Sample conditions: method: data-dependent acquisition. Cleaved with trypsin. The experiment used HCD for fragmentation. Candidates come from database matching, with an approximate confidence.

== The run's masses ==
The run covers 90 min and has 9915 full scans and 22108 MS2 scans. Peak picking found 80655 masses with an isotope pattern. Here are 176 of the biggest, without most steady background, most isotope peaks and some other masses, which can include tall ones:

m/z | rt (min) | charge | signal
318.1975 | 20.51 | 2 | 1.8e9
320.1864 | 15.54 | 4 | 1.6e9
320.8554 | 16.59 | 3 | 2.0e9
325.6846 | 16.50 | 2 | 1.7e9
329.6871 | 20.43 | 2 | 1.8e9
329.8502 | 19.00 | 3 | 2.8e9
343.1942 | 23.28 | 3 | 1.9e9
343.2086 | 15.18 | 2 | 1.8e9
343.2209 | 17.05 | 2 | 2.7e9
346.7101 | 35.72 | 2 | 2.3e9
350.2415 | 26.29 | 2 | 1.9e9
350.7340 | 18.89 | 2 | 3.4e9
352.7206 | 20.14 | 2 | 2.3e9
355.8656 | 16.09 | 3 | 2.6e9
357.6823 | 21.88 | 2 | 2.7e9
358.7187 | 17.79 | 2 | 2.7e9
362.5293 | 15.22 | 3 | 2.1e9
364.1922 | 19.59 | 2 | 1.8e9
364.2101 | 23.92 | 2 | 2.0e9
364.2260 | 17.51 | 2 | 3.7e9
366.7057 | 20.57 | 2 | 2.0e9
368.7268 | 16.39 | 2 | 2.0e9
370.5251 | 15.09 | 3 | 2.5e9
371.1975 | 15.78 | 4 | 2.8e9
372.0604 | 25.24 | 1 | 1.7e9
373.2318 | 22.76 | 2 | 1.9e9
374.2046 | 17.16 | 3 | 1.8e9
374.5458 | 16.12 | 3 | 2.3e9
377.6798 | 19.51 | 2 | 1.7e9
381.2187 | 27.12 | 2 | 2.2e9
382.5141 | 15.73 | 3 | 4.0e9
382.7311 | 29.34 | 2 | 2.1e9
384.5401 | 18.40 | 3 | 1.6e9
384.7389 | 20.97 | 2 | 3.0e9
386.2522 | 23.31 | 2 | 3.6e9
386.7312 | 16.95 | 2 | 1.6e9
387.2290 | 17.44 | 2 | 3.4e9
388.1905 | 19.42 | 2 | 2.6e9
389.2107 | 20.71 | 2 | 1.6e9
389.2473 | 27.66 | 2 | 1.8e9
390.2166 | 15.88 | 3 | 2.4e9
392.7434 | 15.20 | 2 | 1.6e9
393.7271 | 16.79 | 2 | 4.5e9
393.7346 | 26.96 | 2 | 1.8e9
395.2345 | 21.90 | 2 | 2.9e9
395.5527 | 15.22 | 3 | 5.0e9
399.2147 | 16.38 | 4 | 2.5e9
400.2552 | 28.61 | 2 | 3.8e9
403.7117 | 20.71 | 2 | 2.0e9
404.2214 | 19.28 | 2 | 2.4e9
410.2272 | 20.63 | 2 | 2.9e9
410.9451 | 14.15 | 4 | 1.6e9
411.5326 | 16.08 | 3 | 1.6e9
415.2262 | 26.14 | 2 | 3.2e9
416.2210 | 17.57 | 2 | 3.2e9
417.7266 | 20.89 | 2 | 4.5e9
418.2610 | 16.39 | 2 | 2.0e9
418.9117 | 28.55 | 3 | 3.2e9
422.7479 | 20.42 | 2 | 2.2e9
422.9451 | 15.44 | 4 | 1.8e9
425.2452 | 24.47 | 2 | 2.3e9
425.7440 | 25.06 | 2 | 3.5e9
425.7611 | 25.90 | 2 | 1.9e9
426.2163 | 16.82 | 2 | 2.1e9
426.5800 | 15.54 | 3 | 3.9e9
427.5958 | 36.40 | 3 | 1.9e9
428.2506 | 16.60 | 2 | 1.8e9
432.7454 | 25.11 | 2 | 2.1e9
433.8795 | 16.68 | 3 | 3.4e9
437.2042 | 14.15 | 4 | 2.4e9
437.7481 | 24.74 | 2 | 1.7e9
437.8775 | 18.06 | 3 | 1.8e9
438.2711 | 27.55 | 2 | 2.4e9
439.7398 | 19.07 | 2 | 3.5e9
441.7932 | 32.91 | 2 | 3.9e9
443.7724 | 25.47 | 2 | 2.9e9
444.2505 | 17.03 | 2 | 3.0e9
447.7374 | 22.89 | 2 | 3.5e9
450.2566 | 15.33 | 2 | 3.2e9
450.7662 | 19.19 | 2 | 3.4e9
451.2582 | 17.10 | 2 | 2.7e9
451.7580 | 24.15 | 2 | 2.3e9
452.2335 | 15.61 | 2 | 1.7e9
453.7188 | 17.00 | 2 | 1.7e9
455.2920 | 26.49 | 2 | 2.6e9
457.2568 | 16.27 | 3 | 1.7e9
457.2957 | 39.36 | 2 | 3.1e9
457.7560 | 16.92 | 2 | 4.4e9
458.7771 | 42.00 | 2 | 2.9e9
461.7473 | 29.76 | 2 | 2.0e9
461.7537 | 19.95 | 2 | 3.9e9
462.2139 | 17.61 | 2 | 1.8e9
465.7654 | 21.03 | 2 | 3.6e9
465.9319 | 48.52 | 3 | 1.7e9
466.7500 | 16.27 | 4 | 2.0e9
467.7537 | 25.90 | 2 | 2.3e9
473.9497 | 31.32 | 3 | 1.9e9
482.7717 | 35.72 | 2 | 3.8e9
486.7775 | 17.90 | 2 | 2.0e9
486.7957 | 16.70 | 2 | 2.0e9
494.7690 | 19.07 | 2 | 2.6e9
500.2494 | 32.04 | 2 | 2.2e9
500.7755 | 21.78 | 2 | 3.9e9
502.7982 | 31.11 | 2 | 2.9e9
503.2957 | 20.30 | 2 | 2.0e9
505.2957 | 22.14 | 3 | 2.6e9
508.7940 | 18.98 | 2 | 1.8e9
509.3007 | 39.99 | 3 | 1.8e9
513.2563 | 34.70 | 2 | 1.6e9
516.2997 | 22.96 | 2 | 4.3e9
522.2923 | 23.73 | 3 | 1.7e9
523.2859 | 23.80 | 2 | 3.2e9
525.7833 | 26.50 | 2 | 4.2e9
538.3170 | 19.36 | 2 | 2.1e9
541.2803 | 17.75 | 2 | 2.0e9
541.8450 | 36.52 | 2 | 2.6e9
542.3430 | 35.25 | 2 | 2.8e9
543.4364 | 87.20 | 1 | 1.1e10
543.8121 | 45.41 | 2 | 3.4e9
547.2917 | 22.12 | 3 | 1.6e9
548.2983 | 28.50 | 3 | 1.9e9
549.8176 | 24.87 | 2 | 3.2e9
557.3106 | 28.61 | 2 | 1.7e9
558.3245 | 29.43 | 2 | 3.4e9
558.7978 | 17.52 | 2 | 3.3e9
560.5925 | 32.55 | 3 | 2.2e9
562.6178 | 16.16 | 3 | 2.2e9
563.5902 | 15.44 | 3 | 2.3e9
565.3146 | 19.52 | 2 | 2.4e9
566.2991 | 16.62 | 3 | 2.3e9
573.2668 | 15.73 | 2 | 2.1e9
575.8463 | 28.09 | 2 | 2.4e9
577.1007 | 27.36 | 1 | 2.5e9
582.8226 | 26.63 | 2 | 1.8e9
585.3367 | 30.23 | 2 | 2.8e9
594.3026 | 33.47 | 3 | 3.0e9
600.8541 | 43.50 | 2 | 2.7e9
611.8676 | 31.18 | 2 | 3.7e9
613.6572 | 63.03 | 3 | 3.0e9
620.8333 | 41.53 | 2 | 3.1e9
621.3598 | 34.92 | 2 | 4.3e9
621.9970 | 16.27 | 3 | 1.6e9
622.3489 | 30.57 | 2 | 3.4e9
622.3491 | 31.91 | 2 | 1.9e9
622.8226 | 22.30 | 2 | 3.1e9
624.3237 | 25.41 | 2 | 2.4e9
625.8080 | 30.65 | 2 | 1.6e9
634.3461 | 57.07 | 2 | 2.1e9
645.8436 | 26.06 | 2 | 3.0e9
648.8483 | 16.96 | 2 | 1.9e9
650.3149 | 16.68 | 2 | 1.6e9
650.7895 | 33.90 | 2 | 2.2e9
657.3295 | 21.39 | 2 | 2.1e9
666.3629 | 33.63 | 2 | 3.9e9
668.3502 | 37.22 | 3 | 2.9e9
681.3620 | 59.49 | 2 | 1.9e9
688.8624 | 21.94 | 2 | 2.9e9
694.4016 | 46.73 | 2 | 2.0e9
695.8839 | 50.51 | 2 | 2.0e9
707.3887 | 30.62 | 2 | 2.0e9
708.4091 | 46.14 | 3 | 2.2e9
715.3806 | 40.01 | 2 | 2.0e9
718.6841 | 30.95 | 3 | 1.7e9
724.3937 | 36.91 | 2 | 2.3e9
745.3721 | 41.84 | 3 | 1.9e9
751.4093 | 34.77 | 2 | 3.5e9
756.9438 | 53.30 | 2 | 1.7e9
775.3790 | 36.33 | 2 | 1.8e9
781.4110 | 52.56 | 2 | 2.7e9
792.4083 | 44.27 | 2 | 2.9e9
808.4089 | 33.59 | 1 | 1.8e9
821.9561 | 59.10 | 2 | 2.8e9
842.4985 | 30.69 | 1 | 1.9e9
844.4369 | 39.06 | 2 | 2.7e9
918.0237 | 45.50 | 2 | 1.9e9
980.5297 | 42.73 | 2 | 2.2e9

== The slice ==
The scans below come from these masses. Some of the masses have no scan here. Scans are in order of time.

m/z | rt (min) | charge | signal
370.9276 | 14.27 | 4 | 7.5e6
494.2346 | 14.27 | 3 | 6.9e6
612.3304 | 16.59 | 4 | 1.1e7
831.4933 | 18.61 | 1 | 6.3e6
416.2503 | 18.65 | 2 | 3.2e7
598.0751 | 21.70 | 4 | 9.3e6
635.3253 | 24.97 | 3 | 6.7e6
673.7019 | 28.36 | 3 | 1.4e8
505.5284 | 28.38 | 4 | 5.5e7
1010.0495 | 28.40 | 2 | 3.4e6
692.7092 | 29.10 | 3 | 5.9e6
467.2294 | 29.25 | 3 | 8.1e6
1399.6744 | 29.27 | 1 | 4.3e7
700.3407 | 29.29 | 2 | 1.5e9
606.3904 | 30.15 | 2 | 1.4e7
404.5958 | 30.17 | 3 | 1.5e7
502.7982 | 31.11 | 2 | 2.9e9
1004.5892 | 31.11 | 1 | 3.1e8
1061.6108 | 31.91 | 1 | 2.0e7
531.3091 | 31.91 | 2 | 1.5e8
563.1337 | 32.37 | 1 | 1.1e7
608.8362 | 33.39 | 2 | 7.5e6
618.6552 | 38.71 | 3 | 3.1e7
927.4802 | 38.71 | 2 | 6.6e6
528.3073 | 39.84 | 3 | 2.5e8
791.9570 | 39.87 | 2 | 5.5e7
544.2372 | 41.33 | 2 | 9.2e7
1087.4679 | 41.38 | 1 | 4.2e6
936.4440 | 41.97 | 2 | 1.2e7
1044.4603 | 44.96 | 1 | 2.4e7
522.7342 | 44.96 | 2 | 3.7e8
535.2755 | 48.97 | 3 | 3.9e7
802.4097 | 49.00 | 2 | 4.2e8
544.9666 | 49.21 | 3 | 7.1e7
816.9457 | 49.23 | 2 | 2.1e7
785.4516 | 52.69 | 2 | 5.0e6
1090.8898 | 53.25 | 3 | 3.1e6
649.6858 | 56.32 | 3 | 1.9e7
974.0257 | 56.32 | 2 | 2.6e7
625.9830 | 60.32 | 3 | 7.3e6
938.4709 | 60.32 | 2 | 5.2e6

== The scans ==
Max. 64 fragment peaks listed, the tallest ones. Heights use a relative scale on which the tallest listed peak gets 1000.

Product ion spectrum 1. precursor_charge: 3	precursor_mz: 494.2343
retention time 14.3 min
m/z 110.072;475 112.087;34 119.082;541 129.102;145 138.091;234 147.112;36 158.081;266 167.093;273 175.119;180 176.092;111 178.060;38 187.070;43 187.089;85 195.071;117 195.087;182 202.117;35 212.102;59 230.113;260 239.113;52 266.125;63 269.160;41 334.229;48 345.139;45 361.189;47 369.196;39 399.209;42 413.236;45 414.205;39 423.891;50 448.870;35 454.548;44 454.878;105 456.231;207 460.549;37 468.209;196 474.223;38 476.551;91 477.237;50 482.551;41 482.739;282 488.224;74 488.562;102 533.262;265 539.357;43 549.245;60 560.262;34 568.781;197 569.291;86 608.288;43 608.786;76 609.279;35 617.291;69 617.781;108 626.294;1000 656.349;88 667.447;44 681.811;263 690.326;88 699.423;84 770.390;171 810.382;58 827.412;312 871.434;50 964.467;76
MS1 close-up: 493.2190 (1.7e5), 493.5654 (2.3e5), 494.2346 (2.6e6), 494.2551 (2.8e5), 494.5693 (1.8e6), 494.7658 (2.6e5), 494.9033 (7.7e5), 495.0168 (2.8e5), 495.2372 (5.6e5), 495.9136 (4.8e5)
Best match: TQDATHGNSLSH[Carbamidomethyl]R, probability 0.90
Marked peaks: 626.294 is y11^2+; 110.072 is H immonium; 827.412 is y7; 482.739 is y8^2+; 167.093 is internal HG-28; 533.262 is y9^2+; 681.811 is y12-17^2+; 230.113 is b2; 456.231 is y3; 568.781 is y10^2+; 195.087 is internal HG; 175.119 is y1; 770.390 is y6; 617.781 is y11-17^2+; 488.562 is precursor-17^3+; 690.326 is y12^2+; 656.349 is y5; 964.467 is y8; 617.291 is y11-18^2+; 212.102 is b2-18; 810.382 is y7-17; 239.113 is internal TH; 345.139 is b3; 187.070 is internal DA; 414.205 is y7^2+; 369.196 is y2; 474.223 is y8-17^2+; 460.549 is y12^3+; 202.117 is a2; 112.087 is R-17 immonium; 560.262 is y10-17^2+

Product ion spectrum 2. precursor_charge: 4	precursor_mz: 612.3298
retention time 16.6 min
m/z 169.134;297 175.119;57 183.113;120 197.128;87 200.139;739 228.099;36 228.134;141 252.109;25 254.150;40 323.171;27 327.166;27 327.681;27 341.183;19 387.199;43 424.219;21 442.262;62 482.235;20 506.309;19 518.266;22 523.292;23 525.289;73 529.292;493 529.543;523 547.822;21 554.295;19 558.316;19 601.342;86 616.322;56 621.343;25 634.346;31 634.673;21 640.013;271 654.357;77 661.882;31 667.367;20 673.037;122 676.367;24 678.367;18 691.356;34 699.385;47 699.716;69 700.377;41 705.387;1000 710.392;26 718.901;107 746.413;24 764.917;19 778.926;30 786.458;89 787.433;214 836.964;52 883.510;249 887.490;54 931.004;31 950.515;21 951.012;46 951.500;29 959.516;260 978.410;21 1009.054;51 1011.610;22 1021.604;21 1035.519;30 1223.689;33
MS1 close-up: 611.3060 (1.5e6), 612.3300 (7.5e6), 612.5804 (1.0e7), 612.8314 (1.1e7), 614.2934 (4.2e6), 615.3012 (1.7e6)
Best match: NIPVGSTVH[Carbamidomethyl]NVEMKPGKGGQLAR, probability 0.15; or NIPVGSTVHNVEM[Carbamidomethyl]KPGKGGQLAR, probability 0.15; or NIPVGSTVHNVE[Carbamidomethyl]MKPGKGGQLAR, probability 0.05
The doubt is over which residue is modified.
Marked peaks (best match): 200.139 is a2; 883.510 is y9; 228.134 is b2; 786.458 is y8; 601.342 is y6; 442.262 is y9^2+; 175.119 is y1; 254.150 is internal PVG; 931.004 is y17-18^2+; 1035.519 is b20-18^2+; 1011.610 is y10; 482.235 is internal STVH[Carbamidomethyl]; 506.309 is y10^2+; 554.295 is b15^3+; 341.183 is internal PVGS

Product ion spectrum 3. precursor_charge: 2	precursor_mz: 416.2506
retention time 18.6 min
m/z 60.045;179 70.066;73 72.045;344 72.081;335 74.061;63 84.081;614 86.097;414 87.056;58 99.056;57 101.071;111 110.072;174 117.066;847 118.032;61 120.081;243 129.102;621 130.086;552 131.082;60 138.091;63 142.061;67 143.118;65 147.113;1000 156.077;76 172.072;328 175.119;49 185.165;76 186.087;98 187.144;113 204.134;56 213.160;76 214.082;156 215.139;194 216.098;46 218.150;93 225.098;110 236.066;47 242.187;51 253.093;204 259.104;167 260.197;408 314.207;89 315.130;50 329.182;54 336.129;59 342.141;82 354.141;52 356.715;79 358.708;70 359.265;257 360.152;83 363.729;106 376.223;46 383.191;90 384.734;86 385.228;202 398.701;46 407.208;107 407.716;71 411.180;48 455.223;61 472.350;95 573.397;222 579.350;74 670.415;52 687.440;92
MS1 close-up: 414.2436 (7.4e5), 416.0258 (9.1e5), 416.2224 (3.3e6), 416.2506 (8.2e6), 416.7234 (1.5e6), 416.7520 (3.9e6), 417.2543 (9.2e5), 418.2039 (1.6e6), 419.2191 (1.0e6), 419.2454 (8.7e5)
Best match: [Carbamidomethyl]-SNTIVLK, probability 0.85
Marked peaks: 147.113 is y1; 117.066 is a1; 129.102 is y1-18; 84.081 is K-17 immonium; 130.086 is y1-17; 86.097 is L/I immonium; 260.197 is y2; 72.081 is V immonium; 359.265 is y3; 573.397 is y5; 215.139 is internal TI; 60.045 is S immonium; 259.104 is b2; 187.144 is internal TI-28; 472.350 is y4; 687.440 is y6; 314.207 is internal TIV; 360.152 is b3; 342.141 is b3-18; 185.165 is internal IV-28; 213.160 is internal IV; 74.061 is T immonium; 455.223 is b4-18; 87.056 is N immonium; 329.182 is internal NTI; 670.415 is y6-17; 242.187 is y2-18; 216.098 is internal NT

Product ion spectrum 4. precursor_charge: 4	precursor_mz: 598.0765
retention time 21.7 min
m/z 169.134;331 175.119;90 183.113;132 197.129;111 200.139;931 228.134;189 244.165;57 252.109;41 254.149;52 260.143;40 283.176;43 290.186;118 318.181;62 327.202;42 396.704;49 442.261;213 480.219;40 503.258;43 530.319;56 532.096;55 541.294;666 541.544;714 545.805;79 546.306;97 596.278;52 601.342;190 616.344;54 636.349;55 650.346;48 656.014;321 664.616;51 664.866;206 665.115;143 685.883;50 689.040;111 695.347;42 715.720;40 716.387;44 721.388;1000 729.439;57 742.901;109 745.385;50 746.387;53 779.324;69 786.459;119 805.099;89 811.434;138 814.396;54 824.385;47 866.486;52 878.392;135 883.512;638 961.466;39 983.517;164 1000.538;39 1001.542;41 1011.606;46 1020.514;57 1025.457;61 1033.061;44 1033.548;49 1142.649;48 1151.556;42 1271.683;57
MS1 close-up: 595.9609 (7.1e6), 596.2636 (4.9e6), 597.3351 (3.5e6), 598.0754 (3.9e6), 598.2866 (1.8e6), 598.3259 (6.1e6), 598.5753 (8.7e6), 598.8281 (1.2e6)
Best match: NIPVGSTVHNVEMKPGKGGQLAR, probability 0.99
Marked peaks: 721.388 is y21^3+; 200.139 is a2; 541.294 is y15^3+; 883.512 is y9; 169.134 is internal PV-28; 656.014 is y19^3+; 442.261 is y9^2+; 601.342 is y6; 228.134 is b2; 983.517 is y19^2+; 811.434 is y15^2+; 786.459 is y8; 197.129 is internal PV; 689.040 is y20^3+; 742.901 is y14^2+; 175.119 is y1; 729.439 is y7; 1271.683 is y12; 636.349 is y12^2+; 254.149 is internal PVG; 866.486 is y9-17; 685.883 is y13^2+; 1142.649 is y11; 1011.606 is y10; 1033.061 is y20^2+; 283.176 is internal KPG; 252.109 is internal HN; 260.143 is internal MK; 480.219 is internal HNVE

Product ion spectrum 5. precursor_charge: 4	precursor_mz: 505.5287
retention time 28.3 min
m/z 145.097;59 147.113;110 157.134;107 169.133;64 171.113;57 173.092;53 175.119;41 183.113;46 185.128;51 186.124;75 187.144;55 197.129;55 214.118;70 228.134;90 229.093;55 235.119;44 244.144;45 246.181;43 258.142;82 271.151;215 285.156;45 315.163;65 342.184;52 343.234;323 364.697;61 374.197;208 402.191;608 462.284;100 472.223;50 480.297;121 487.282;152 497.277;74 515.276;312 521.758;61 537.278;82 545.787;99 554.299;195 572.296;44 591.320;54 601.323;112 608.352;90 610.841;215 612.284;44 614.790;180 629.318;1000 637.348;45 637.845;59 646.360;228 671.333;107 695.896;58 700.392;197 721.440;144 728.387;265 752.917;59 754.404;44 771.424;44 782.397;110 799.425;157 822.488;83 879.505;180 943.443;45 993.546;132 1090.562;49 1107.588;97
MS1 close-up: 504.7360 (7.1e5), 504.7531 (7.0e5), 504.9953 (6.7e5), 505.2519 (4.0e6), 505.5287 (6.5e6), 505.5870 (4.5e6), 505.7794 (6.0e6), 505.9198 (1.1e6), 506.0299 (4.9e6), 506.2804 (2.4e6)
Best match: RNMINVALNNGTLQHPVK, probability 0.99
Marked peaks: 629.318 is b5; 402.191 is b3; 343.234 is y3; 515.276 is b4; 728.387 is b6; 646.360 is y12^2+; 610.841 is y11^2+; 271.151 is b2; 374.197 is a3; 700.392 is a6; 554.299 is y10^2+; 879.505 is y8; 799.425 is b7; 487.282 is a4; 721.440 is y6; 993.546 is y9; 480.297 is y4; 601.323 is a5; 147.113 is y1; 782.397 is b7-17; 157.134 is internal AL-28; 462.284 is y4-18; 545.787 is y10-17^2+; 1107.588 is y10; 228.134 is internal IN; 608.352 is y5; 822.488 is y7; 258.142 is b4^2+; 186.124 is internal NV-28; 497.277 is y9^2+; 214.118 is internal NV; 315.163 is b5^2+; 169.133 is internal PV-28; 364.697 is b6^2+; 752.917 is y14^2+; 637.845 is y12-17^2+; 695.896 is y13^2+; 171.113 is internal VA; 197.129 is internal PV; 229.093 is internal NN; 591.320 is y5-17; 185.128 is internal AL; 1090.562 is y10-17; 285.156 is internal NVA; 637.348 is y12-18^2+; 771.424 is a7; 235.119 is internal HP; 246.181 is y2

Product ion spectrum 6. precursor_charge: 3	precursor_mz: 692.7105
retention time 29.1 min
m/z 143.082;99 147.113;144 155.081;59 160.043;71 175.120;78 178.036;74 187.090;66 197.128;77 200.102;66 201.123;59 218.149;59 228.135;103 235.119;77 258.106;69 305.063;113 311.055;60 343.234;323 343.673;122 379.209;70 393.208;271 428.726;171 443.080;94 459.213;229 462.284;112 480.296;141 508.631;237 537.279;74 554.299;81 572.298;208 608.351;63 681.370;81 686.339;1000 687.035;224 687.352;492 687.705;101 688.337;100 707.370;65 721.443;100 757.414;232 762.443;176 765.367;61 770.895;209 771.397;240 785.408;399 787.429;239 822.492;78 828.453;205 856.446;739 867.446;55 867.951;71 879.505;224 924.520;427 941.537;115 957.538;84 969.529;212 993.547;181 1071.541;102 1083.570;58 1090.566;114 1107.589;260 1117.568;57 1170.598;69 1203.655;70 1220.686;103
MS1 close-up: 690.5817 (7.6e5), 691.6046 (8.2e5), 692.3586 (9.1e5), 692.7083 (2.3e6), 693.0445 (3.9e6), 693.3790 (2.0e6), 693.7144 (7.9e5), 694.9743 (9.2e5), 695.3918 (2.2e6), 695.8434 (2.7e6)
Compared with scan 5, the neutral mass is about 57.02 Da heavier. Shared peaks include that scan's y1, y3, y4, y5, y8, y9, y10 and y10^2+. Moved by the same mass, divided by the ion's charge: that scan's b3 to 459.213, b4 to 572.298, b5 to 686.339, b5^2+ to 343.673, b6 to 785.408.
Best match: [Carbamidomethyl]-RNMINVALNNGTLQHPVK, probability 0.55; or RNM[Carbamidomethyl]INVALNNGTLQHPVK, probability 0.15
The doubt is over which residue is modified.
Marked peaks (best match): 686.339 is b5; 856.446 is b7; 785.408 is b6; 343.234 is y3; 393.208 is b6^2+; 1107.589 is y10; 757.414 is a6; 459.213 is b3; 687.035 is precursor-17^3+; 879.505 is y8; 969.529 is b8; 572.298 is b4; 828.453 is a7; 993.547 is y9; 428.726 is b7^2+; 147.113 is y1; 480.296 is y4; 343.673 is b5^2+; 941.537 is a8; 1090.566 is y10-17; 462.284 is y4-18; 228.135 is internal IN; 554.299 is y10^2+; 197.128 is internal PV; 235.119 is internal HP; 867.951 is b15^2+ isotope; 1203.655 is y11-17; 379.209 is internal LQH; 608.351 is y5; 1083.570 is b9; 867.446 is b15^2+

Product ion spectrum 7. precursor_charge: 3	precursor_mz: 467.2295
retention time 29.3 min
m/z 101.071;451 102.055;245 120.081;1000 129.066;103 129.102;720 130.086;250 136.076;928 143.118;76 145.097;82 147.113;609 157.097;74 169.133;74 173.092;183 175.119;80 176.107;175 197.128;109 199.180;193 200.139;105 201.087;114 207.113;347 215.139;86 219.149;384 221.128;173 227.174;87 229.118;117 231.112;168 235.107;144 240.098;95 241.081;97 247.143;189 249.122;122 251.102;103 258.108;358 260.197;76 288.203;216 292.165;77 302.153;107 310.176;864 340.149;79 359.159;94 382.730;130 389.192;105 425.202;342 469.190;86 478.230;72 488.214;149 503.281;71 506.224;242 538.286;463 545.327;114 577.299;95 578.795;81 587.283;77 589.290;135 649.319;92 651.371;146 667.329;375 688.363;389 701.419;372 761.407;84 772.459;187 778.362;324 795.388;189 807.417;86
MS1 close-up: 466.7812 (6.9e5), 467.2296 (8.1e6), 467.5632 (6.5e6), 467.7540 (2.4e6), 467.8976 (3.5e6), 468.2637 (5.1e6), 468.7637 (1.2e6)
Best match: FTAEGVQEIDYK, probability 0.99
Marked peaks: 120.081 is F immonium; 136.076 is Y immonium; 310.176 is y2; 129.102 is y1-18; 147.113 is y1; 538.286 is y4; 101.071 is Q immonium; 667.329 is y5; 258.108 is internal QE; 425.202 is y3; 778.362 is y6-17; 130.086 is y1-17; 102.055 is E immonium; 506.224 is b5; 795.388 is y6; 173.092 is internal TA; 221.128 is a2; 231.112 is b2-18; 488.214 is b5-18; 249.122 is b2; 229.118 is internal ID; 201.087 is internal AE; 302.153 is b3-18; 389.192 is y6-18^2+; 240.098 is internal QE-18; 649.319 is y5-18; 145.097 is internal TA-28; 587.283 is b6-18; 292.165 is a3; 157.097 is internal GV; 478.230 is a5

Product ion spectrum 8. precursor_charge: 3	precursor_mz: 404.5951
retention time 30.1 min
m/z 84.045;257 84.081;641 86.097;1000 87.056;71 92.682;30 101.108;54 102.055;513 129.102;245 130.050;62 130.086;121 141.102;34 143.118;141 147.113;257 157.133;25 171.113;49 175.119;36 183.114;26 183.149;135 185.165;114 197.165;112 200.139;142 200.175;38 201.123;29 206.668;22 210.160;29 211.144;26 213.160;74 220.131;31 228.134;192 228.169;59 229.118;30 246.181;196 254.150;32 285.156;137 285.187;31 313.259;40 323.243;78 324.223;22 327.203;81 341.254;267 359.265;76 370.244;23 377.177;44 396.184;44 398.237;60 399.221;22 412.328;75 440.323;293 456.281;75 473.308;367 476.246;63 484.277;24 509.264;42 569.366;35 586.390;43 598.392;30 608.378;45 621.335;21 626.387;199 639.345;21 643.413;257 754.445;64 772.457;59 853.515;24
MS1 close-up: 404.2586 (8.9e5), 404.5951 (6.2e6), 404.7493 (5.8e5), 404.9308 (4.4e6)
Best match: KVIVEGINLVK, probability 0.99
Marked peaks: 86.097 is L/I immonium; 84.081 is K-17 immonium; 102.055 is E immonium; 473.308 is y4; 440.323 is b4; 341.254 is b3; 147.113 is y1; 84.045 is E-18 immonium; 643.413 is y6; 129.102 is y1-18; 626.387 is b6; 246.181 is y2; 228.134 is internal IN; 200.139 is internal IN-28; 143.118 is internal GI-28; 285.156 is internal GIN; 130.086 is y1-17; 185.165 is internal VI-28; 327.203 is internal NLV; 323.243 is b3-18; 359.265 is y3; 412.328 is a4; 456.281 is y4-17; 213.160 is internal VI; 87.056 is N immonium; 754.445 is y7-18; 398.237 is internal GINL; 228.169 is b2; 772.457 is y7; 101.108 is a1; 171.113 is internal GI; 608.378 is b6-18; 586.390 is y5; 313.259 is a3; 200.175 is a2; 569.366 is b5; 285.187 is b5^2+; 229.118 is internal VE; 598.392 is a6; 210.160 is b2-18; 201.123 is internal VE-28; 211.144 is b2-17; 853.515 is b8; 399.221 is internal IVEG

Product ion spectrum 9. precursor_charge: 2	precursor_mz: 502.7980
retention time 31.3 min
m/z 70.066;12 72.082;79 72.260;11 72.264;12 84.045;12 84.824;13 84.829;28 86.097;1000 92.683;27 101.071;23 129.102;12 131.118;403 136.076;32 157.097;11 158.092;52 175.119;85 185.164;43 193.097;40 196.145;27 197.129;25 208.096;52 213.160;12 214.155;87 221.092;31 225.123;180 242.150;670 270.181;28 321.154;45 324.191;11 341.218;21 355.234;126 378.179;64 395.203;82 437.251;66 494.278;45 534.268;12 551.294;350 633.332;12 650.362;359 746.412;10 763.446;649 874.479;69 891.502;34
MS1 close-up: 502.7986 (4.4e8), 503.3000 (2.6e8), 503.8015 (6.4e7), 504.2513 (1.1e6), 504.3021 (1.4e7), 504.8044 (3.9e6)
Best match: LQLVGVGYR, probability 0.99
Marked peaks: 86.097 is L/I immonium; 242.150 is b2; 763.446 is y7; 650.362 is y6; 551.294 is y5; 225.123 is b2-17; 355.234 is b3; 214.155 is a2; 175.119 is y1; 395.203 is y3; 72.082 is V immonium; 874.479 is y8-17; 378.179 is y3-17; 158.092 is y1-17; 321.154 is y2-17; 185.164 is internal LV-28; 193.097 is internal GY-28; 891.502 is y8; 136.076 is Y immonium; 221.092 is internal GY; 270.181 is internal LVG; 101.071 is Q immonium; 341.218 is internal QLV; 534.268 is y5-17; 84.045 is Q-17 immonium; 129.102 is internal VG-28; 213.160 is internal LV; 633.332 is y6-17; 157.097 is internal VG

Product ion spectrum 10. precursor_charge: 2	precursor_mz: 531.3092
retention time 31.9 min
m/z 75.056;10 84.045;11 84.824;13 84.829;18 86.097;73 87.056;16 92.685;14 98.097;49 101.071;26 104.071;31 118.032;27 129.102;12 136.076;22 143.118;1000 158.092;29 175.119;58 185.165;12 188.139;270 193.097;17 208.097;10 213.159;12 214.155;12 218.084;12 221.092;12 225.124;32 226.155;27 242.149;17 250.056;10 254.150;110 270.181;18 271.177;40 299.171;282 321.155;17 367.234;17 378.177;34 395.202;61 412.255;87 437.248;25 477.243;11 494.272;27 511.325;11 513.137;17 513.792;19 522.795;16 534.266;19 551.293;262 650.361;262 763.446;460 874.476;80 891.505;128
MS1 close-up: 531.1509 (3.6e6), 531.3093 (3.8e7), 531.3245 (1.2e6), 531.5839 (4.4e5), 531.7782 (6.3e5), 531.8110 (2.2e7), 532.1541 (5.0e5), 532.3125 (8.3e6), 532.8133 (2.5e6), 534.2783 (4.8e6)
Compared with scan 9, this peptide measures about 57.02 Da heavier. Shared peaks include scan 9's y1, y3, y5, y6, y7 and y8. Shifted by that mass: that scan's b2 to 299.171, b3 to 412.255.
Best match: [Carbamidomethyl]-LQLVGVGYR, probability 0.90
Marked peaks: 143.118 is a1; 763.446 is y7; 299.171 is b2; 650.361 is y6; 551.293 is y5; 891.505 is y8; 412.255 is b3; 874.476 is y8-17; 86.097 is L/I immonium; 395.202 is y3; 175.119 is y1; 271.177 is a2; 378.177 is y3-17; 158.092 is y1-17; 494.272 is y4; 101.071 is Q immonium; 136.076 is Y immonium; 534.266 is y5-17; 270.181 is internal LVG; 193.097 is internal GY-28; 242.149 is internal QL; 321.155 is y2-17; 522.795 is precursor-17^2+; 221.092 is internal GY; 214.155 is internal QL-28; 185.165 is internal LV-28; 213.159 is internal LV; 477.243 is y4-17; 511.325 is b4; 84.045 is Q-17 immonium

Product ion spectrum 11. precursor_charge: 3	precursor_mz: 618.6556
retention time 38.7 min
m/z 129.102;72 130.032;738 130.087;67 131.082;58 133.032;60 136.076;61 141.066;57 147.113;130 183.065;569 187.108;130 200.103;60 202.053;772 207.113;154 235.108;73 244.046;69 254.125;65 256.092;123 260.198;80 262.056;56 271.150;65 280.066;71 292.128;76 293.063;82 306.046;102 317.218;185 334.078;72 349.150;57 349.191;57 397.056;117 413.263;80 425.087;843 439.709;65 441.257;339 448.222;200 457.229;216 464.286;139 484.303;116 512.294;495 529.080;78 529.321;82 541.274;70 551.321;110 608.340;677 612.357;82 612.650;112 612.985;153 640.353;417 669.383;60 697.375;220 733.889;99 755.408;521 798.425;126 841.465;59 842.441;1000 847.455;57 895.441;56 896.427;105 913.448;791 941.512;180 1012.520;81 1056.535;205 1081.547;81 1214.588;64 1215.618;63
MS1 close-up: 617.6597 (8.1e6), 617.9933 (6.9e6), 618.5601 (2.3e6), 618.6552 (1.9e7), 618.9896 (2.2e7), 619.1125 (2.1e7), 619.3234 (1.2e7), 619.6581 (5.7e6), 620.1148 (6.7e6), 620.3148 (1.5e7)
Best match: NRGLAQGTDVSFGSFGLK, probability 0.99
Marked peaks: 842.441 is y8; 913.448 is b9; 608.340 is y6; 755.408 is y7; 512.294 is b5; 640.353 is b6; 441.257 is b4; 697.375 is b7; 457.229 is b9^2+; 1056.535 is y10; 448.222 is b9-18^2+; 317.218 is y3; 941.512 is y9; 207.113 is internal SF-28; 612.985 is precursor-17^3+; 464.286 is y4; 187.108 is internal VS; 147.113 is y1; 798.425 is b8; 484.303 is a5; 612.650 is precursor-18^3+; 551.321 is y5; 896.427 is b9-17; 612.357 is a6; 1012.520 is b10; 1081.547 is b11-18; 413.263 is a4; 260.198 is y2; 292.128 is internal SFG; 235.108 is internal SF; 129.102 is y1-18; 541.274 is b11-18^2+; 130.087 is y1-17; 254.125 is b2-17; 271.150 is b2; 200.103 is internal AQ; 669.383 is a7; 349.150 is internal GSFG; 349.191 is b7^2+; 895.441 is b9-18

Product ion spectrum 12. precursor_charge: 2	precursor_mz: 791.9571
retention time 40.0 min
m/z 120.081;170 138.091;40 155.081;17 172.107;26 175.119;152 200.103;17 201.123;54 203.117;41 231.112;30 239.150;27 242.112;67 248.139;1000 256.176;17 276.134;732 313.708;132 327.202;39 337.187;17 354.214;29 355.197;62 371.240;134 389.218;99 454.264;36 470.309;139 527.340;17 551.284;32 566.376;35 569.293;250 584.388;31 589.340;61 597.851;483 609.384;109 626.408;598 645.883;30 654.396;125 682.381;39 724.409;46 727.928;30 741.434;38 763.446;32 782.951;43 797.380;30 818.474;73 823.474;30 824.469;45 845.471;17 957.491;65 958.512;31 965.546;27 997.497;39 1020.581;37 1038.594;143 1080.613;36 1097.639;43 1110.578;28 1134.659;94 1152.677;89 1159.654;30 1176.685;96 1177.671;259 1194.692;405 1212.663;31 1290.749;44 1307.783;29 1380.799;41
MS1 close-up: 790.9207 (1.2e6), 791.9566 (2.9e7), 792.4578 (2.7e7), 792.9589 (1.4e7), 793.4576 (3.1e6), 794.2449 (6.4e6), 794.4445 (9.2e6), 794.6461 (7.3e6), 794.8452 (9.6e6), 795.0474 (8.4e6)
Best match: [Carbamidomethyl]-AFLPGSLVDVRPVR, probability 0.85
Marked peaks: 248.139 is a2; 276.134 is b2; 626.408 is y5; 597.851 is y11^2+; 1194.692 is y11; 1177.671 is y11-17; 569.293 is internal PGSLVD; 120.081 is F immonium; 175.119 is y1; 371.240 is y3; 654.396 is y12^2+; 609.384 is y5-17; 389.218 is b3; 1176.685 is y11-18; 242.112 is internal PGS; 957.491 is b9; 355.197 is internal LPGS; 589.340 is y11-17^2+; 201.123 is internal SL; 724.409 is y6-17; 824.469 is b8-18; 1290.749 is y12-17; 782.951 is precursor-18^2+; 1097.639 is y10; 741.434 is y6; 1080.613 is y10-17; 454.264 is internal PGSLV; 1212.663 is b11; 823.474 is y7-17; 645.883 is y12-17^2+; 727.928 is y13^2+; 354.214 is y3-17; 1307.783 is y12; 256.176 is y2-18; 155.081 is internal PG; 527.340 is y4

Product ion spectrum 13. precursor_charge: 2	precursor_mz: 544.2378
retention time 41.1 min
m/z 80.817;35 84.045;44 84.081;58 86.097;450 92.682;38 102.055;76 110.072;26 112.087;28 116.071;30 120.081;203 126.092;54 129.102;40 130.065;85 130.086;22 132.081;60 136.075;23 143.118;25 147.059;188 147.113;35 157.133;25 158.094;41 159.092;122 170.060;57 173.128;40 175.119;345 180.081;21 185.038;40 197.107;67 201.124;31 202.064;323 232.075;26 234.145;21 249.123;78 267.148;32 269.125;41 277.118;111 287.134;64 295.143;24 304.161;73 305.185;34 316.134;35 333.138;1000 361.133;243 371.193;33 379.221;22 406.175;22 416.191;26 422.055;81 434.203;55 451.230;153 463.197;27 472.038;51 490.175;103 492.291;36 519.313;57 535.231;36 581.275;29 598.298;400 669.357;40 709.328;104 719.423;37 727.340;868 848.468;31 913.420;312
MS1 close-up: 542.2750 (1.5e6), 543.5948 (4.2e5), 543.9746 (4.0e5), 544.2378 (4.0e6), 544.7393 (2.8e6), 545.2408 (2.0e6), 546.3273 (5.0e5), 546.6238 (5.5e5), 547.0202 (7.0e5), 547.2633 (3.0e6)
Best match: [Carbamyl]-MWEFFER, probability 0.85
Marked peaks: 333.138 is a2; 727.340 is y5; 598.298 is y4; 175.119 is y1; 913.420 is y6; 361.133 is b2; 120.081 is F immonium; 147.059 is a1; 451.230 is y3; 159.092 is W immonium; 277.118 is internal EF; 709.328 is y5-18; 490.175 is b3; 249.123 is internal EF-28; 102.055 is E immonium; 304.161 is y2; 287.134 is y2-17; 434.203 is y3-17; 84.045 is E-18 immonium; 158.094 is y1-17; 535.231 is precursor-18^2+; 267.148 is internal FF-28; 581.275 is y4-17; 112.087 is R-17 immonium; 463.197 is internal WEF; 295.143 is internal FF

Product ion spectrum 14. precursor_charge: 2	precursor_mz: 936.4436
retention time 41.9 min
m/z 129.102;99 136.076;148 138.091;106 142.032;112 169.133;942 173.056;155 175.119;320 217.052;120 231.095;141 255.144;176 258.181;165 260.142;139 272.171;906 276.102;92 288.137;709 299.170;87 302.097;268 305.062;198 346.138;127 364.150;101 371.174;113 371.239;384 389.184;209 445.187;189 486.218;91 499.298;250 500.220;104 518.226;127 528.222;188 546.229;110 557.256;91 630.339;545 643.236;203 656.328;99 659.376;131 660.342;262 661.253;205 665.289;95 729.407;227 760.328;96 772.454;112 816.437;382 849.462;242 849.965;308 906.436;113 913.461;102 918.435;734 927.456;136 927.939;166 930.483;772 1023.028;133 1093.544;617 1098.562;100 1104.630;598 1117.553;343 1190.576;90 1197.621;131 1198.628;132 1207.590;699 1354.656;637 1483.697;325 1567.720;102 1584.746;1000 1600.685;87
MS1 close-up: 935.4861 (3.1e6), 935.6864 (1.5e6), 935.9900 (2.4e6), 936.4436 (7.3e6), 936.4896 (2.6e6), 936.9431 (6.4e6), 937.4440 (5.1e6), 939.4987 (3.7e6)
Best match: [Carbamyl]-LMTEFNYNSVMQVPR, probability 0.65
Marked peaks: 1584.746 is y13; 272.171 is y2; 930.483 is y8; 288.137 is b2; 1207.590 is y10; 1354.656 is y11; 1093.544 is y9; 630.339 is y5; 371.239 is y3; 816.437 is y7; 1483.697 is y12; 175.119 is y1; 499.298 is y4; 729.407 is y6; 389.184 is b3; 255.144 is y2-17; 136.076 is Y immonium; 231.095 is internal TE; 260.142 is a2; 518.226 is b4; 371.174 is b3-18; 500.220 is b4-18; 1567.720 is y13-17; 913.461 is y8-17; 129.102 is a1; 665.289 is b5

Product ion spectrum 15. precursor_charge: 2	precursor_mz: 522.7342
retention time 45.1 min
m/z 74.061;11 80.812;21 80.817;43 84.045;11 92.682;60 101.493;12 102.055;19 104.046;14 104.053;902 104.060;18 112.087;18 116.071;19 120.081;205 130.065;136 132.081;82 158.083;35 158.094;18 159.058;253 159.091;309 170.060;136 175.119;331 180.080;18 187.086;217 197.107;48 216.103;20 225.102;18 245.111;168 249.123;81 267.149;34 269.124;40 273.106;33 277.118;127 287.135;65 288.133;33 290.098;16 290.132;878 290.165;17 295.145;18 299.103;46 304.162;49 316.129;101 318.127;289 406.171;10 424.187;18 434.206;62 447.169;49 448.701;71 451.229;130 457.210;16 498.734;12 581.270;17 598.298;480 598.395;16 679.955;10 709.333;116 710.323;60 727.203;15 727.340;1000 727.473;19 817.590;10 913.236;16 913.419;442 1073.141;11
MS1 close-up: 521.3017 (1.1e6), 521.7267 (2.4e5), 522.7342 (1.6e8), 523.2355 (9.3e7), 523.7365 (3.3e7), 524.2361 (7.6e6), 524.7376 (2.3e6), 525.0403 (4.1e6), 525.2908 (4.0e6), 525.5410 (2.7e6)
Compared with scan 13, this peptide measures about 43.01 Da lighter. The peaks in common include that scan's y1, y2, y3, y4, y5 and y6. Moved by the same mass: that scan's b2 to 318.127, b3 to 447.169.
Best match: MWEFFER, probability 0.99
Marked peaks: 727.340 is y5; 104.053 is M immonium; 290.132 is a2; 598.298 is y4; 913.419 is y6; 175.119 is y1; 159.091 is W immonium; 318.127 is b2; 120.081 is F immonium; 451.229 is y3; 277.118 is internal EF; 709.333 is y5-18; 316.129 is internal WE; 249.123 is internal EF-28; 448.701 is y6-17^2+; 287.135 is y2-17; 434.206 is y3-17; 447.169 is b3; 304.162 is y2; 267.149 is internal FF-28; 288.133 is internal WE-28; 102.055 is E immonium; 295.145 is internal FF; 158.094 is y1-17; 112.087 is R-17 immonium; 424.187 is internal EFF; 581.270 is y4-17; 457.210 is y6^2+; 84.045 is E-18 immonium

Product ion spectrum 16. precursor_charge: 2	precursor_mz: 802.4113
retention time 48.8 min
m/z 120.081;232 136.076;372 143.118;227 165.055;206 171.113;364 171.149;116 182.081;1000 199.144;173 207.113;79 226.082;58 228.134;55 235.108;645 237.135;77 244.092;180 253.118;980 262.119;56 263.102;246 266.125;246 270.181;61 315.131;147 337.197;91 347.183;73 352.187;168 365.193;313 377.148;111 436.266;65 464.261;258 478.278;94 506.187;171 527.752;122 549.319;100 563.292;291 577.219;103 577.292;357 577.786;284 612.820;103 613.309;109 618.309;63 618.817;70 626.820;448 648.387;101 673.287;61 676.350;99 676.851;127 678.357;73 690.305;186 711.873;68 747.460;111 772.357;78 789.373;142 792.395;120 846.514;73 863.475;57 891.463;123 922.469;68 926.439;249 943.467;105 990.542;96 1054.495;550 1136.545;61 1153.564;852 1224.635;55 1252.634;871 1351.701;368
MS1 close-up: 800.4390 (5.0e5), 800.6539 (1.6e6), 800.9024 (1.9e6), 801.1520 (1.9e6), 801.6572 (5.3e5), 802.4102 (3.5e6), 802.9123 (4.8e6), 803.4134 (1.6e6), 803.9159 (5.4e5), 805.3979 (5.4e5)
Best match: DFNEALVHQVVVAY, probability 0.99
Marked peaks: 182.081 is y1; 253.118 is y2; 1252.634 is b11; 1153.564 is b10; 235.108 is a2; 1054.495 is b9; 626.820 is b11^2+; 136.076 is Y immonium; 1351.701 is b12; 171.113 is internal VA; 365.193 is internal VHQ; 464.261 is internal VHQV; 926.439 is b8; 266.125 is internal HQ; 263.102 is b2; 120.081 is F immonium; 143.118 is internal VA-28; 690.305 is b6; 244.092 is internal NE; 199.144 is internal VV; 506.187 is b4; 352.187 is y3; 315.131 is internal NEA; 789.373 is b7; 676.851 is b12^2+ isotope; 527.752 is b9^2+; 171.149 is internal VV-28; 377.148 is b3; 577.219 is b5; 676.350 is b12^2+; 478.278 is internal LVHQ; 772.357 is b7-17; 237.135 is internal VH; 711.873 is b13^2+; 618.309 is b11-17^2+; 673.287 is b6-17; 1136.545 is b10-17; 270.181 is internal VVA; 226.082 is internal NE-18; 262.119 is internal FN; 228.134 is internal QV; 1224.635 is a11

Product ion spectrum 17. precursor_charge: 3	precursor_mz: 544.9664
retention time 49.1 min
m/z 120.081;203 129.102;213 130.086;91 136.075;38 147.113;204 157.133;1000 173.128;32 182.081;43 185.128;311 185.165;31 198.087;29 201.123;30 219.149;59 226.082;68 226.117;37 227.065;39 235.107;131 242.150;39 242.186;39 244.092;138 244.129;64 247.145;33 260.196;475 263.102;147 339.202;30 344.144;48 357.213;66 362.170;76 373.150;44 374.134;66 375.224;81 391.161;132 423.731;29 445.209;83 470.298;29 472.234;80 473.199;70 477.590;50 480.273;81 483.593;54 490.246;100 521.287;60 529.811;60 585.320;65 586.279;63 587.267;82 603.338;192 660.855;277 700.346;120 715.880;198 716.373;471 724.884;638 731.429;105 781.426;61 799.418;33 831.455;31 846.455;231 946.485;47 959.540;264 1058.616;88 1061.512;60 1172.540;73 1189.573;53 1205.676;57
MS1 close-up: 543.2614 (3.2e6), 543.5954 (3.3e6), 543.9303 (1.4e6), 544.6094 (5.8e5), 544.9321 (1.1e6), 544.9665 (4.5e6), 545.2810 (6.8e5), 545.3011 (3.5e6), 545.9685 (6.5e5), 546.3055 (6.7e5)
Best match: ALQDFVIDKIDDLK, probability 0.99
Marked peaks: 157.133 is a2; 724.884 is y12^2+; 260.196 is y2; 716.373 is y12-17^2+; 185.128 is b2; 660.855 is y11^2+; 959.540 is y8; 846.455 is y7; 129.102 is y1-18; 147.113 is y1; 120.081 is F immonium; 715.880 is y12-18^2+; 603.338 is y5; 263.102 is internal DF; 244.092 is internal QD; 391.161 is internal QDF; 235.107 is internal DF-28; 731.429 is y6; 490.246 is y4; 130.086 is y1-17; 1058.616 is y9; 480.273 is y8^2+; 375.224 is y3; 362.170 is internal DFV; 357.213 is y3-18; 585.320 is y5-18; 244.129 is internal DK; 781.426 is y13^2+; 521.287 is y13^3+; 529.811 is y9^2+; 219.149 is internal FV-28; 1205.676 is y10; 483.593 is y12^3+; 344.144 is internal IDD; 242.150 is internal LQ; 242.186 is y2-18; 247.145 is internal FV; 470.298 is internal IDKI; 423.731 is y7^2+

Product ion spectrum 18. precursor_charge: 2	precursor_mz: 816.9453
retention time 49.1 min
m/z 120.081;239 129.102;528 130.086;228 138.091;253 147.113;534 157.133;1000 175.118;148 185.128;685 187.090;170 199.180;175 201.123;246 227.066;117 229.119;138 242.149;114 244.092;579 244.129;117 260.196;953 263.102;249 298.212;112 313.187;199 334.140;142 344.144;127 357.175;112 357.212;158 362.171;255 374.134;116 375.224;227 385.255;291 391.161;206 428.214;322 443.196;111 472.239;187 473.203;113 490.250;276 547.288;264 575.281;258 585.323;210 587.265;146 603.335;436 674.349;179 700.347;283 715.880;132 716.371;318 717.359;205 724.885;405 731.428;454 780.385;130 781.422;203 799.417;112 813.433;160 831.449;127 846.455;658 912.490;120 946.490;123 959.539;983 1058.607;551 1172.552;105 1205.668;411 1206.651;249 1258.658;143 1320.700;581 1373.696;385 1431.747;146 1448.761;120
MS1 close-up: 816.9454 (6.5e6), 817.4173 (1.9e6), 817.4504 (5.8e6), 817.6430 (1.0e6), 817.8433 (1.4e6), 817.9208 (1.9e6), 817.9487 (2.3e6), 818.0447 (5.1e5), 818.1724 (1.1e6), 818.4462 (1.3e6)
The same neutral mass as scan 17, at another charge and at about the same time. Recurring here: scan 17's y5, y6, y7, y8, y9, y10, y12^2+ and y13^2+.
Best match: ALQDFVIDKIDDLK, probability 0.99
Marked peaks: 157.133 is a2; 959.539 is y8; 260.196 is y2; 185.128 is b2; 846.455 is y7; 1320.700 is y11; 244.092 is internal QD; 1058.607 is y9; 147.113 is y1; 129.102 is y1-18; 731.428 is y6; 603.335 is y5; 1205.668 is y10; 724.885 is y12^2+; 1373.696 is b12; 428.214 is b4; 716.371 is y12-17^2+; 490.250 is y4; 547.288 is a5; 575.281 is b5; 362.171 is internal DFV; 263.102 is internal DF; 201.123 is internal ID-28; 120.081 is F immonium; 130.086 is y1-17; 375.224 is y3; 585.323 is y5-18; 391.161 is internal QDF; 781.422 is y13^2+; 313.187 is b3; 472.239 is y4-18; 674.349 is b6; 357.212 is y3-18; 1431.747 is y12-17; 1258.658 is b11; 229.119 is internal ID; 715.880 is y12-18^2+; 344.144 is internal IDD; 1448.761 is y12; 244.129 is internal DK; 242.149 is internal LQ; 357.175 is internal LQD

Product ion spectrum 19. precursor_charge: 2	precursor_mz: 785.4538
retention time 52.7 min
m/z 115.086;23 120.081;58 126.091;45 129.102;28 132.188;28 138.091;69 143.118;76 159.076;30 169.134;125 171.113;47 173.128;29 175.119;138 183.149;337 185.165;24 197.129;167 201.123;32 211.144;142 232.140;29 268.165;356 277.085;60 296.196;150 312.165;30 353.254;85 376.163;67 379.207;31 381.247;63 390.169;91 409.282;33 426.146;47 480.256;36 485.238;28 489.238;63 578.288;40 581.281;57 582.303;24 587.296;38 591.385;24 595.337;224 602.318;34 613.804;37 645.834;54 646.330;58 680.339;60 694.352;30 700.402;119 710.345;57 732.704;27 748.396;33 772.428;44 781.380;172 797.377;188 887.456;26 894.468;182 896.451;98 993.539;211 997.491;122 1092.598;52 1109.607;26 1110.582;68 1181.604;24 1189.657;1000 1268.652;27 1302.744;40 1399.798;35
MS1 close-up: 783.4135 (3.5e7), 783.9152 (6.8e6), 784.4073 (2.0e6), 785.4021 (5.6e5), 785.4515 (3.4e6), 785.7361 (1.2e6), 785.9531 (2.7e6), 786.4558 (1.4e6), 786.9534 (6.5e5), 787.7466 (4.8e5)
Best match: GLPIPVVITVYAD[Carbamidomethyl]R, probability 0.70
Marked peaks: 1189.657 is y10; 268.165 is b3; 183.149 is internal LP-28; 595.337 is y10^2+; 993.539 is y8; 894.468 is y7; 781.380 is y6; 197.129 is internal PV; 296.196 is internal PVV; 211.144 is internal LP; 175.119 is y1; 169.134 is internal PV-28; 700.402 is y12^2+; 353.254 is a4; 143.118 is a2; 381.247 is b4; 680.339 is y5; 1092.598 is y9; 171.113 is b2; 1302.744 is y11; 1399.798 is y12; 409.282 is internal IPVV; 201.123 is internal TV; 173.128 is internal TV-28

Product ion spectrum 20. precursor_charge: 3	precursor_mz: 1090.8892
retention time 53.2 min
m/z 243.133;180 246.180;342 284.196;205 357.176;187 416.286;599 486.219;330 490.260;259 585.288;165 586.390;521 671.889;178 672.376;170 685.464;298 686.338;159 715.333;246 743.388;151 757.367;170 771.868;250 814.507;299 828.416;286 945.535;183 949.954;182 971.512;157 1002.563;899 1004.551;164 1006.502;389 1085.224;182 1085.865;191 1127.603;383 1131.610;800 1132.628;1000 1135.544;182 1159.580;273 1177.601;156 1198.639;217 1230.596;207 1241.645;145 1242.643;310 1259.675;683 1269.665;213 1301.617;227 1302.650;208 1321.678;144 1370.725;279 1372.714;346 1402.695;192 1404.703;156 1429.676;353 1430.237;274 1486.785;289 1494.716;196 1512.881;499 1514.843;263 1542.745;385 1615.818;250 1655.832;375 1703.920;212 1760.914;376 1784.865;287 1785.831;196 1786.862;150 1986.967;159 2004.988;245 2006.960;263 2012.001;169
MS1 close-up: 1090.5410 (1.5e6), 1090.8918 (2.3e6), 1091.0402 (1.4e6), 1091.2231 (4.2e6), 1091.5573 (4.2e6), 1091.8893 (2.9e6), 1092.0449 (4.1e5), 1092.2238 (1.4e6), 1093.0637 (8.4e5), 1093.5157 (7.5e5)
Best match: AVIESENSAERDQLLENLQEGMEVK[Acetyl]GIVK, probability 0.90
Marked peaks: 1002.563 is y9; 1131.610 is y10; 1259.675 is y11; 416.286 is y4; 586.390 is y5; 1006.502 is b18^2+; 1542.745 is b14; 1655.832 is b15; 1429.676 is b13; 246.180 is y2; 1242.643 is y11-17; 814.507 is y7; 685.464 is y6; 1486.785 is y13; 1784.865 is b16; 828.416 is b15^2+; 771.868 is b14^2+; 1615.818 is y14; 715.333 is b13^2+; 1301.617 is b12; 284.196 is b3; 357.176 is internal DQL; 945.535 is y8; 1085.224 is precursor-17^3+; 949.954 is b17^2+; 243.133 is internal IE; 2012.001 is b18; 1241.645 is y11-18; 1321.678 is y23^2+

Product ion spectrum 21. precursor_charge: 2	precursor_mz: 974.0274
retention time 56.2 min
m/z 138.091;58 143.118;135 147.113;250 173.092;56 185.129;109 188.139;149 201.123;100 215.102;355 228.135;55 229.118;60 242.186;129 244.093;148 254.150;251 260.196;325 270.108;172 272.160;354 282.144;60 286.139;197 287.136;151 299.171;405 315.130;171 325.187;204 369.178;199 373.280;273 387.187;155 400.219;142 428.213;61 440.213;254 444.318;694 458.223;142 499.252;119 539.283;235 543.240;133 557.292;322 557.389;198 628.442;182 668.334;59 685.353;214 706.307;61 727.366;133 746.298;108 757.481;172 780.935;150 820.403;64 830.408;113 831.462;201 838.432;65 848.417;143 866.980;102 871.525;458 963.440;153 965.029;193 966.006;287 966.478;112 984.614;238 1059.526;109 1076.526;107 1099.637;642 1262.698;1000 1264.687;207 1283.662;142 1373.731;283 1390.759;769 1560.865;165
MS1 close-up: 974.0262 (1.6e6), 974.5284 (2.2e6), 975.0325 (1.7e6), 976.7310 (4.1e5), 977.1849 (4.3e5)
Best match: VDATK[Acetyl]QYDINEAIALLK, probability 0.90
Marked peaks: 1262.698 is y11; 1390.759 is y12; 444.318 is y4; 1099.637 is y10; 871.525 is y8; 299.171 is internal K[Acetyl]Q; 215.102 is b2; 272.160 is internal TK[Acetyl]; 260.196 is y2; 557.292 is b5; 1373.731 is y12-17; 373.280 is y3; 254.150 is internal TK[Acetyl]-18; 147.113 is y1; 984.614 is y9; 539.283 is b5-18; 685.353 is b6; 831.462 is y14^2+; 369.178 is b4-18; 286.139 is b3; 965.029 is precursor-18^2+; 628.442 is y6; 757.481 is y7; 315.130 is internal NEA; 1560.865 is y13; 387.187 is b4; 963.440 is b8; 780.935 is y13^2+; 244.093 is internal NE; 848.417 is b7; 458.223 is internal DATK[Acetyl]; 400.219 is internal TK[Acetyl]Q; 143.118 is K(ac) immonium; 242.186 is y2-18; 830.408 is b7-18; 185.129 is internal AI; 1076.526 is b9; 866.980 is y15^2+; 201.123 is internal DI-28; 428.213 is internal INEA; 229.118 is internal DI; 173.092 is internal AT; 228.135 is internal IN

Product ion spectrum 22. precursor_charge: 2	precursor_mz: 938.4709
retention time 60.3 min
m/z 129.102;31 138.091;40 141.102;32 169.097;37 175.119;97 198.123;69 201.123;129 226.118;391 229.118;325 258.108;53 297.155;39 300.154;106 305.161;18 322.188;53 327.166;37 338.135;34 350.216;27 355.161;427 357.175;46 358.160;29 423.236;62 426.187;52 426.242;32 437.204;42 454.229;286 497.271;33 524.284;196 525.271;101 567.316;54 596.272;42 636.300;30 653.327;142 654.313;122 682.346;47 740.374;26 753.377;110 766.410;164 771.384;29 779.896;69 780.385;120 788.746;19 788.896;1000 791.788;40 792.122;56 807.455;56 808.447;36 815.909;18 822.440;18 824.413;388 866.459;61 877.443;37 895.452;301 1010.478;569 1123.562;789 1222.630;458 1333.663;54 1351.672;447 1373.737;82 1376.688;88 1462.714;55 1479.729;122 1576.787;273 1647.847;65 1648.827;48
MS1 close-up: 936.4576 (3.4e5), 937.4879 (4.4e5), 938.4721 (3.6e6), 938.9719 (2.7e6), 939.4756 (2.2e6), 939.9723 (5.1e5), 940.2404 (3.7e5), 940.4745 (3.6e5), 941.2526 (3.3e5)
Best match: VEAPQEVIDELETTFR, probability 0.99
Marked peaks: 788.896 is y13^2+; 1123.562 is y9; 1010.478 is y8; 1222.630 is y10; 1351.672 is y11; 355.161 is internal PQE; 226.118 is internal PQ; 824.413 is y14^2+; 229.118 is b2; 895.452 is y7; 454.229 is internal PQEV; 1576.787 is y13; 524.284 is y4; 766.410 is y6; 653.327 is y5; 201.123 is a2; 1479.729 is y12; 654.313 is b6; 780.385 is y13-17^2+; 753.377 is b7; 300.154 is b3; 525.271 is b5; 175.119 is y1; 198.123 is internal PQ-28; 779.896 is y13-18^2+; 423.236 is y3; 866.459 is b8; 1462.714 is y12-17; 567.316 is internal PQEVI; 1333.663 is y11-18; 258.108 is internal QE; 322.188 is y2; 357.175 is internal QEV; 297.155 is internal APQ; 877.443 is y7-18; 169.097 is internal AP; 497.271 is a5; 141.102 is internal AP-28; 636.300 is b6-18; 358.160 is internal IDE; 740.374 is y12^2+; 815.909 is y14-17^2+; 305.161 is y2-17

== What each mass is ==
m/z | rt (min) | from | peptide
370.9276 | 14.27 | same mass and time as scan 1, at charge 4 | TQDATHGNSLSH[Carbamidomethyl]R
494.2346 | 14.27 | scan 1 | TQDATHGNSLSH[Carbamidomethyl]R
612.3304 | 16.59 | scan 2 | NIPVGSTVH[Carbamidomethyl]NVEMKPGKGGQLAR (only a guess)
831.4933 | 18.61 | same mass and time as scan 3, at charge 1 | [Carbamidomethyl]-SNTIVLK
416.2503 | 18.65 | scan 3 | [Carbamidomethyl]-SNTIVLK
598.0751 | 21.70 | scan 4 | NIPVGSTVHNVEMKPGKGGQLAR
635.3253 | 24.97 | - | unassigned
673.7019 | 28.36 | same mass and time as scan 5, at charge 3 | RNMINVALNNGTLQHPVK
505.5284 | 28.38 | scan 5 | RNMINVALNNGTLQHPVK
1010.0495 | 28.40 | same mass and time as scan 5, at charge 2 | RNMINVALNNGTLQHPVK
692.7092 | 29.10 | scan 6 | [Carbamidomethyl]-RNMINVALNNGTLQHPVK (uncertain)
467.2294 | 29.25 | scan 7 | FTAEGVQEIDYK
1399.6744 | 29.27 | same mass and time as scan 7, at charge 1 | FTAEGVQEIDYK
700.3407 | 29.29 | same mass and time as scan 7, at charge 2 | FTAEGVQEIDYK
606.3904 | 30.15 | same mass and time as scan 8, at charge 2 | KVIVEGINLVK
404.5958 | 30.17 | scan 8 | KVIVEGINLVK
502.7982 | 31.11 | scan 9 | LQLVGVGYR
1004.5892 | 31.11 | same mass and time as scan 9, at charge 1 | LQLVGVGYR
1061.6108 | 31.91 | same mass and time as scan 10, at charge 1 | [Carbamidomethyl]-LQLVGVGYR
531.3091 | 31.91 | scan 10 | [Carbamidomethyl]-LQLVGVGYR
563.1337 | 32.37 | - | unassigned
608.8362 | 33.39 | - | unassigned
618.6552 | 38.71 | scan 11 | NRGLAQGTDVSFGSFGLK
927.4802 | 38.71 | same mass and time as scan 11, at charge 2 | NRGLAQGTDVSFGSFGLK
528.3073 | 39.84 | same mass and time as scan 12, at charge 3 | [Carbamidomethyl]-AFLPGSLVDVRPVR
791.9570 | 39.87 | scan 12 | [Carbamidomethyl]-AFLPGSLVDVRPVR
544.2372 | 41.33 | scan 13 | [Carbamyl]-MWEFFER
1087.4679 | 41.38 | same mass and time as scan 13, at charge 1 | [Carbamyl]-MWEFFER
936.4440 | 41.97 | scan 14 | [Carbamyl]-LMTEFNYNSVMQVPR (uncertain)
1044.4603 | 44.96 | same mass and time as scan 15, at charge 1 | MWEFFER
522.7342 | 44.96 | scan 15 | MWEFFER
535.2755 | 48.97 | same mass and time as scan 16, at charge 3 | DFNEALVHQVVVAY
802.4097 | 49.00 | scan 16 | DFNEALVHQVVVAY
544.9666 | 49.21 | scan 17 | ALQDFVIDKIDDLK
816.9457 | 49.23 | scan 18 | ALQDFVIDKIDDLK
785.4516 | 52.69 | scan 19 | GLPIPVVITVYAD[Carbamidomethyl]R (uncertain)
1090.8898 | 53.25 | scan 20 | AVIESENSAERDQLLENLQEGMEVK[Acetyl]GIVK
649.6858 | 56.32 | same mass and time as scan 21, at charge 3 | VDATK[Acetyl]QYDINEAIALLK
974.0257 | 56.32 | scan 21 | VDATK[Acetyl]QYDINEAIALLK
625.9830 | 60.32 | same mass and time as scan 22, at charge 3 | VEAPQEVIDELETTFR
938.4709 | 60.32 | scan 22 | VEAPQEVIDELETTFR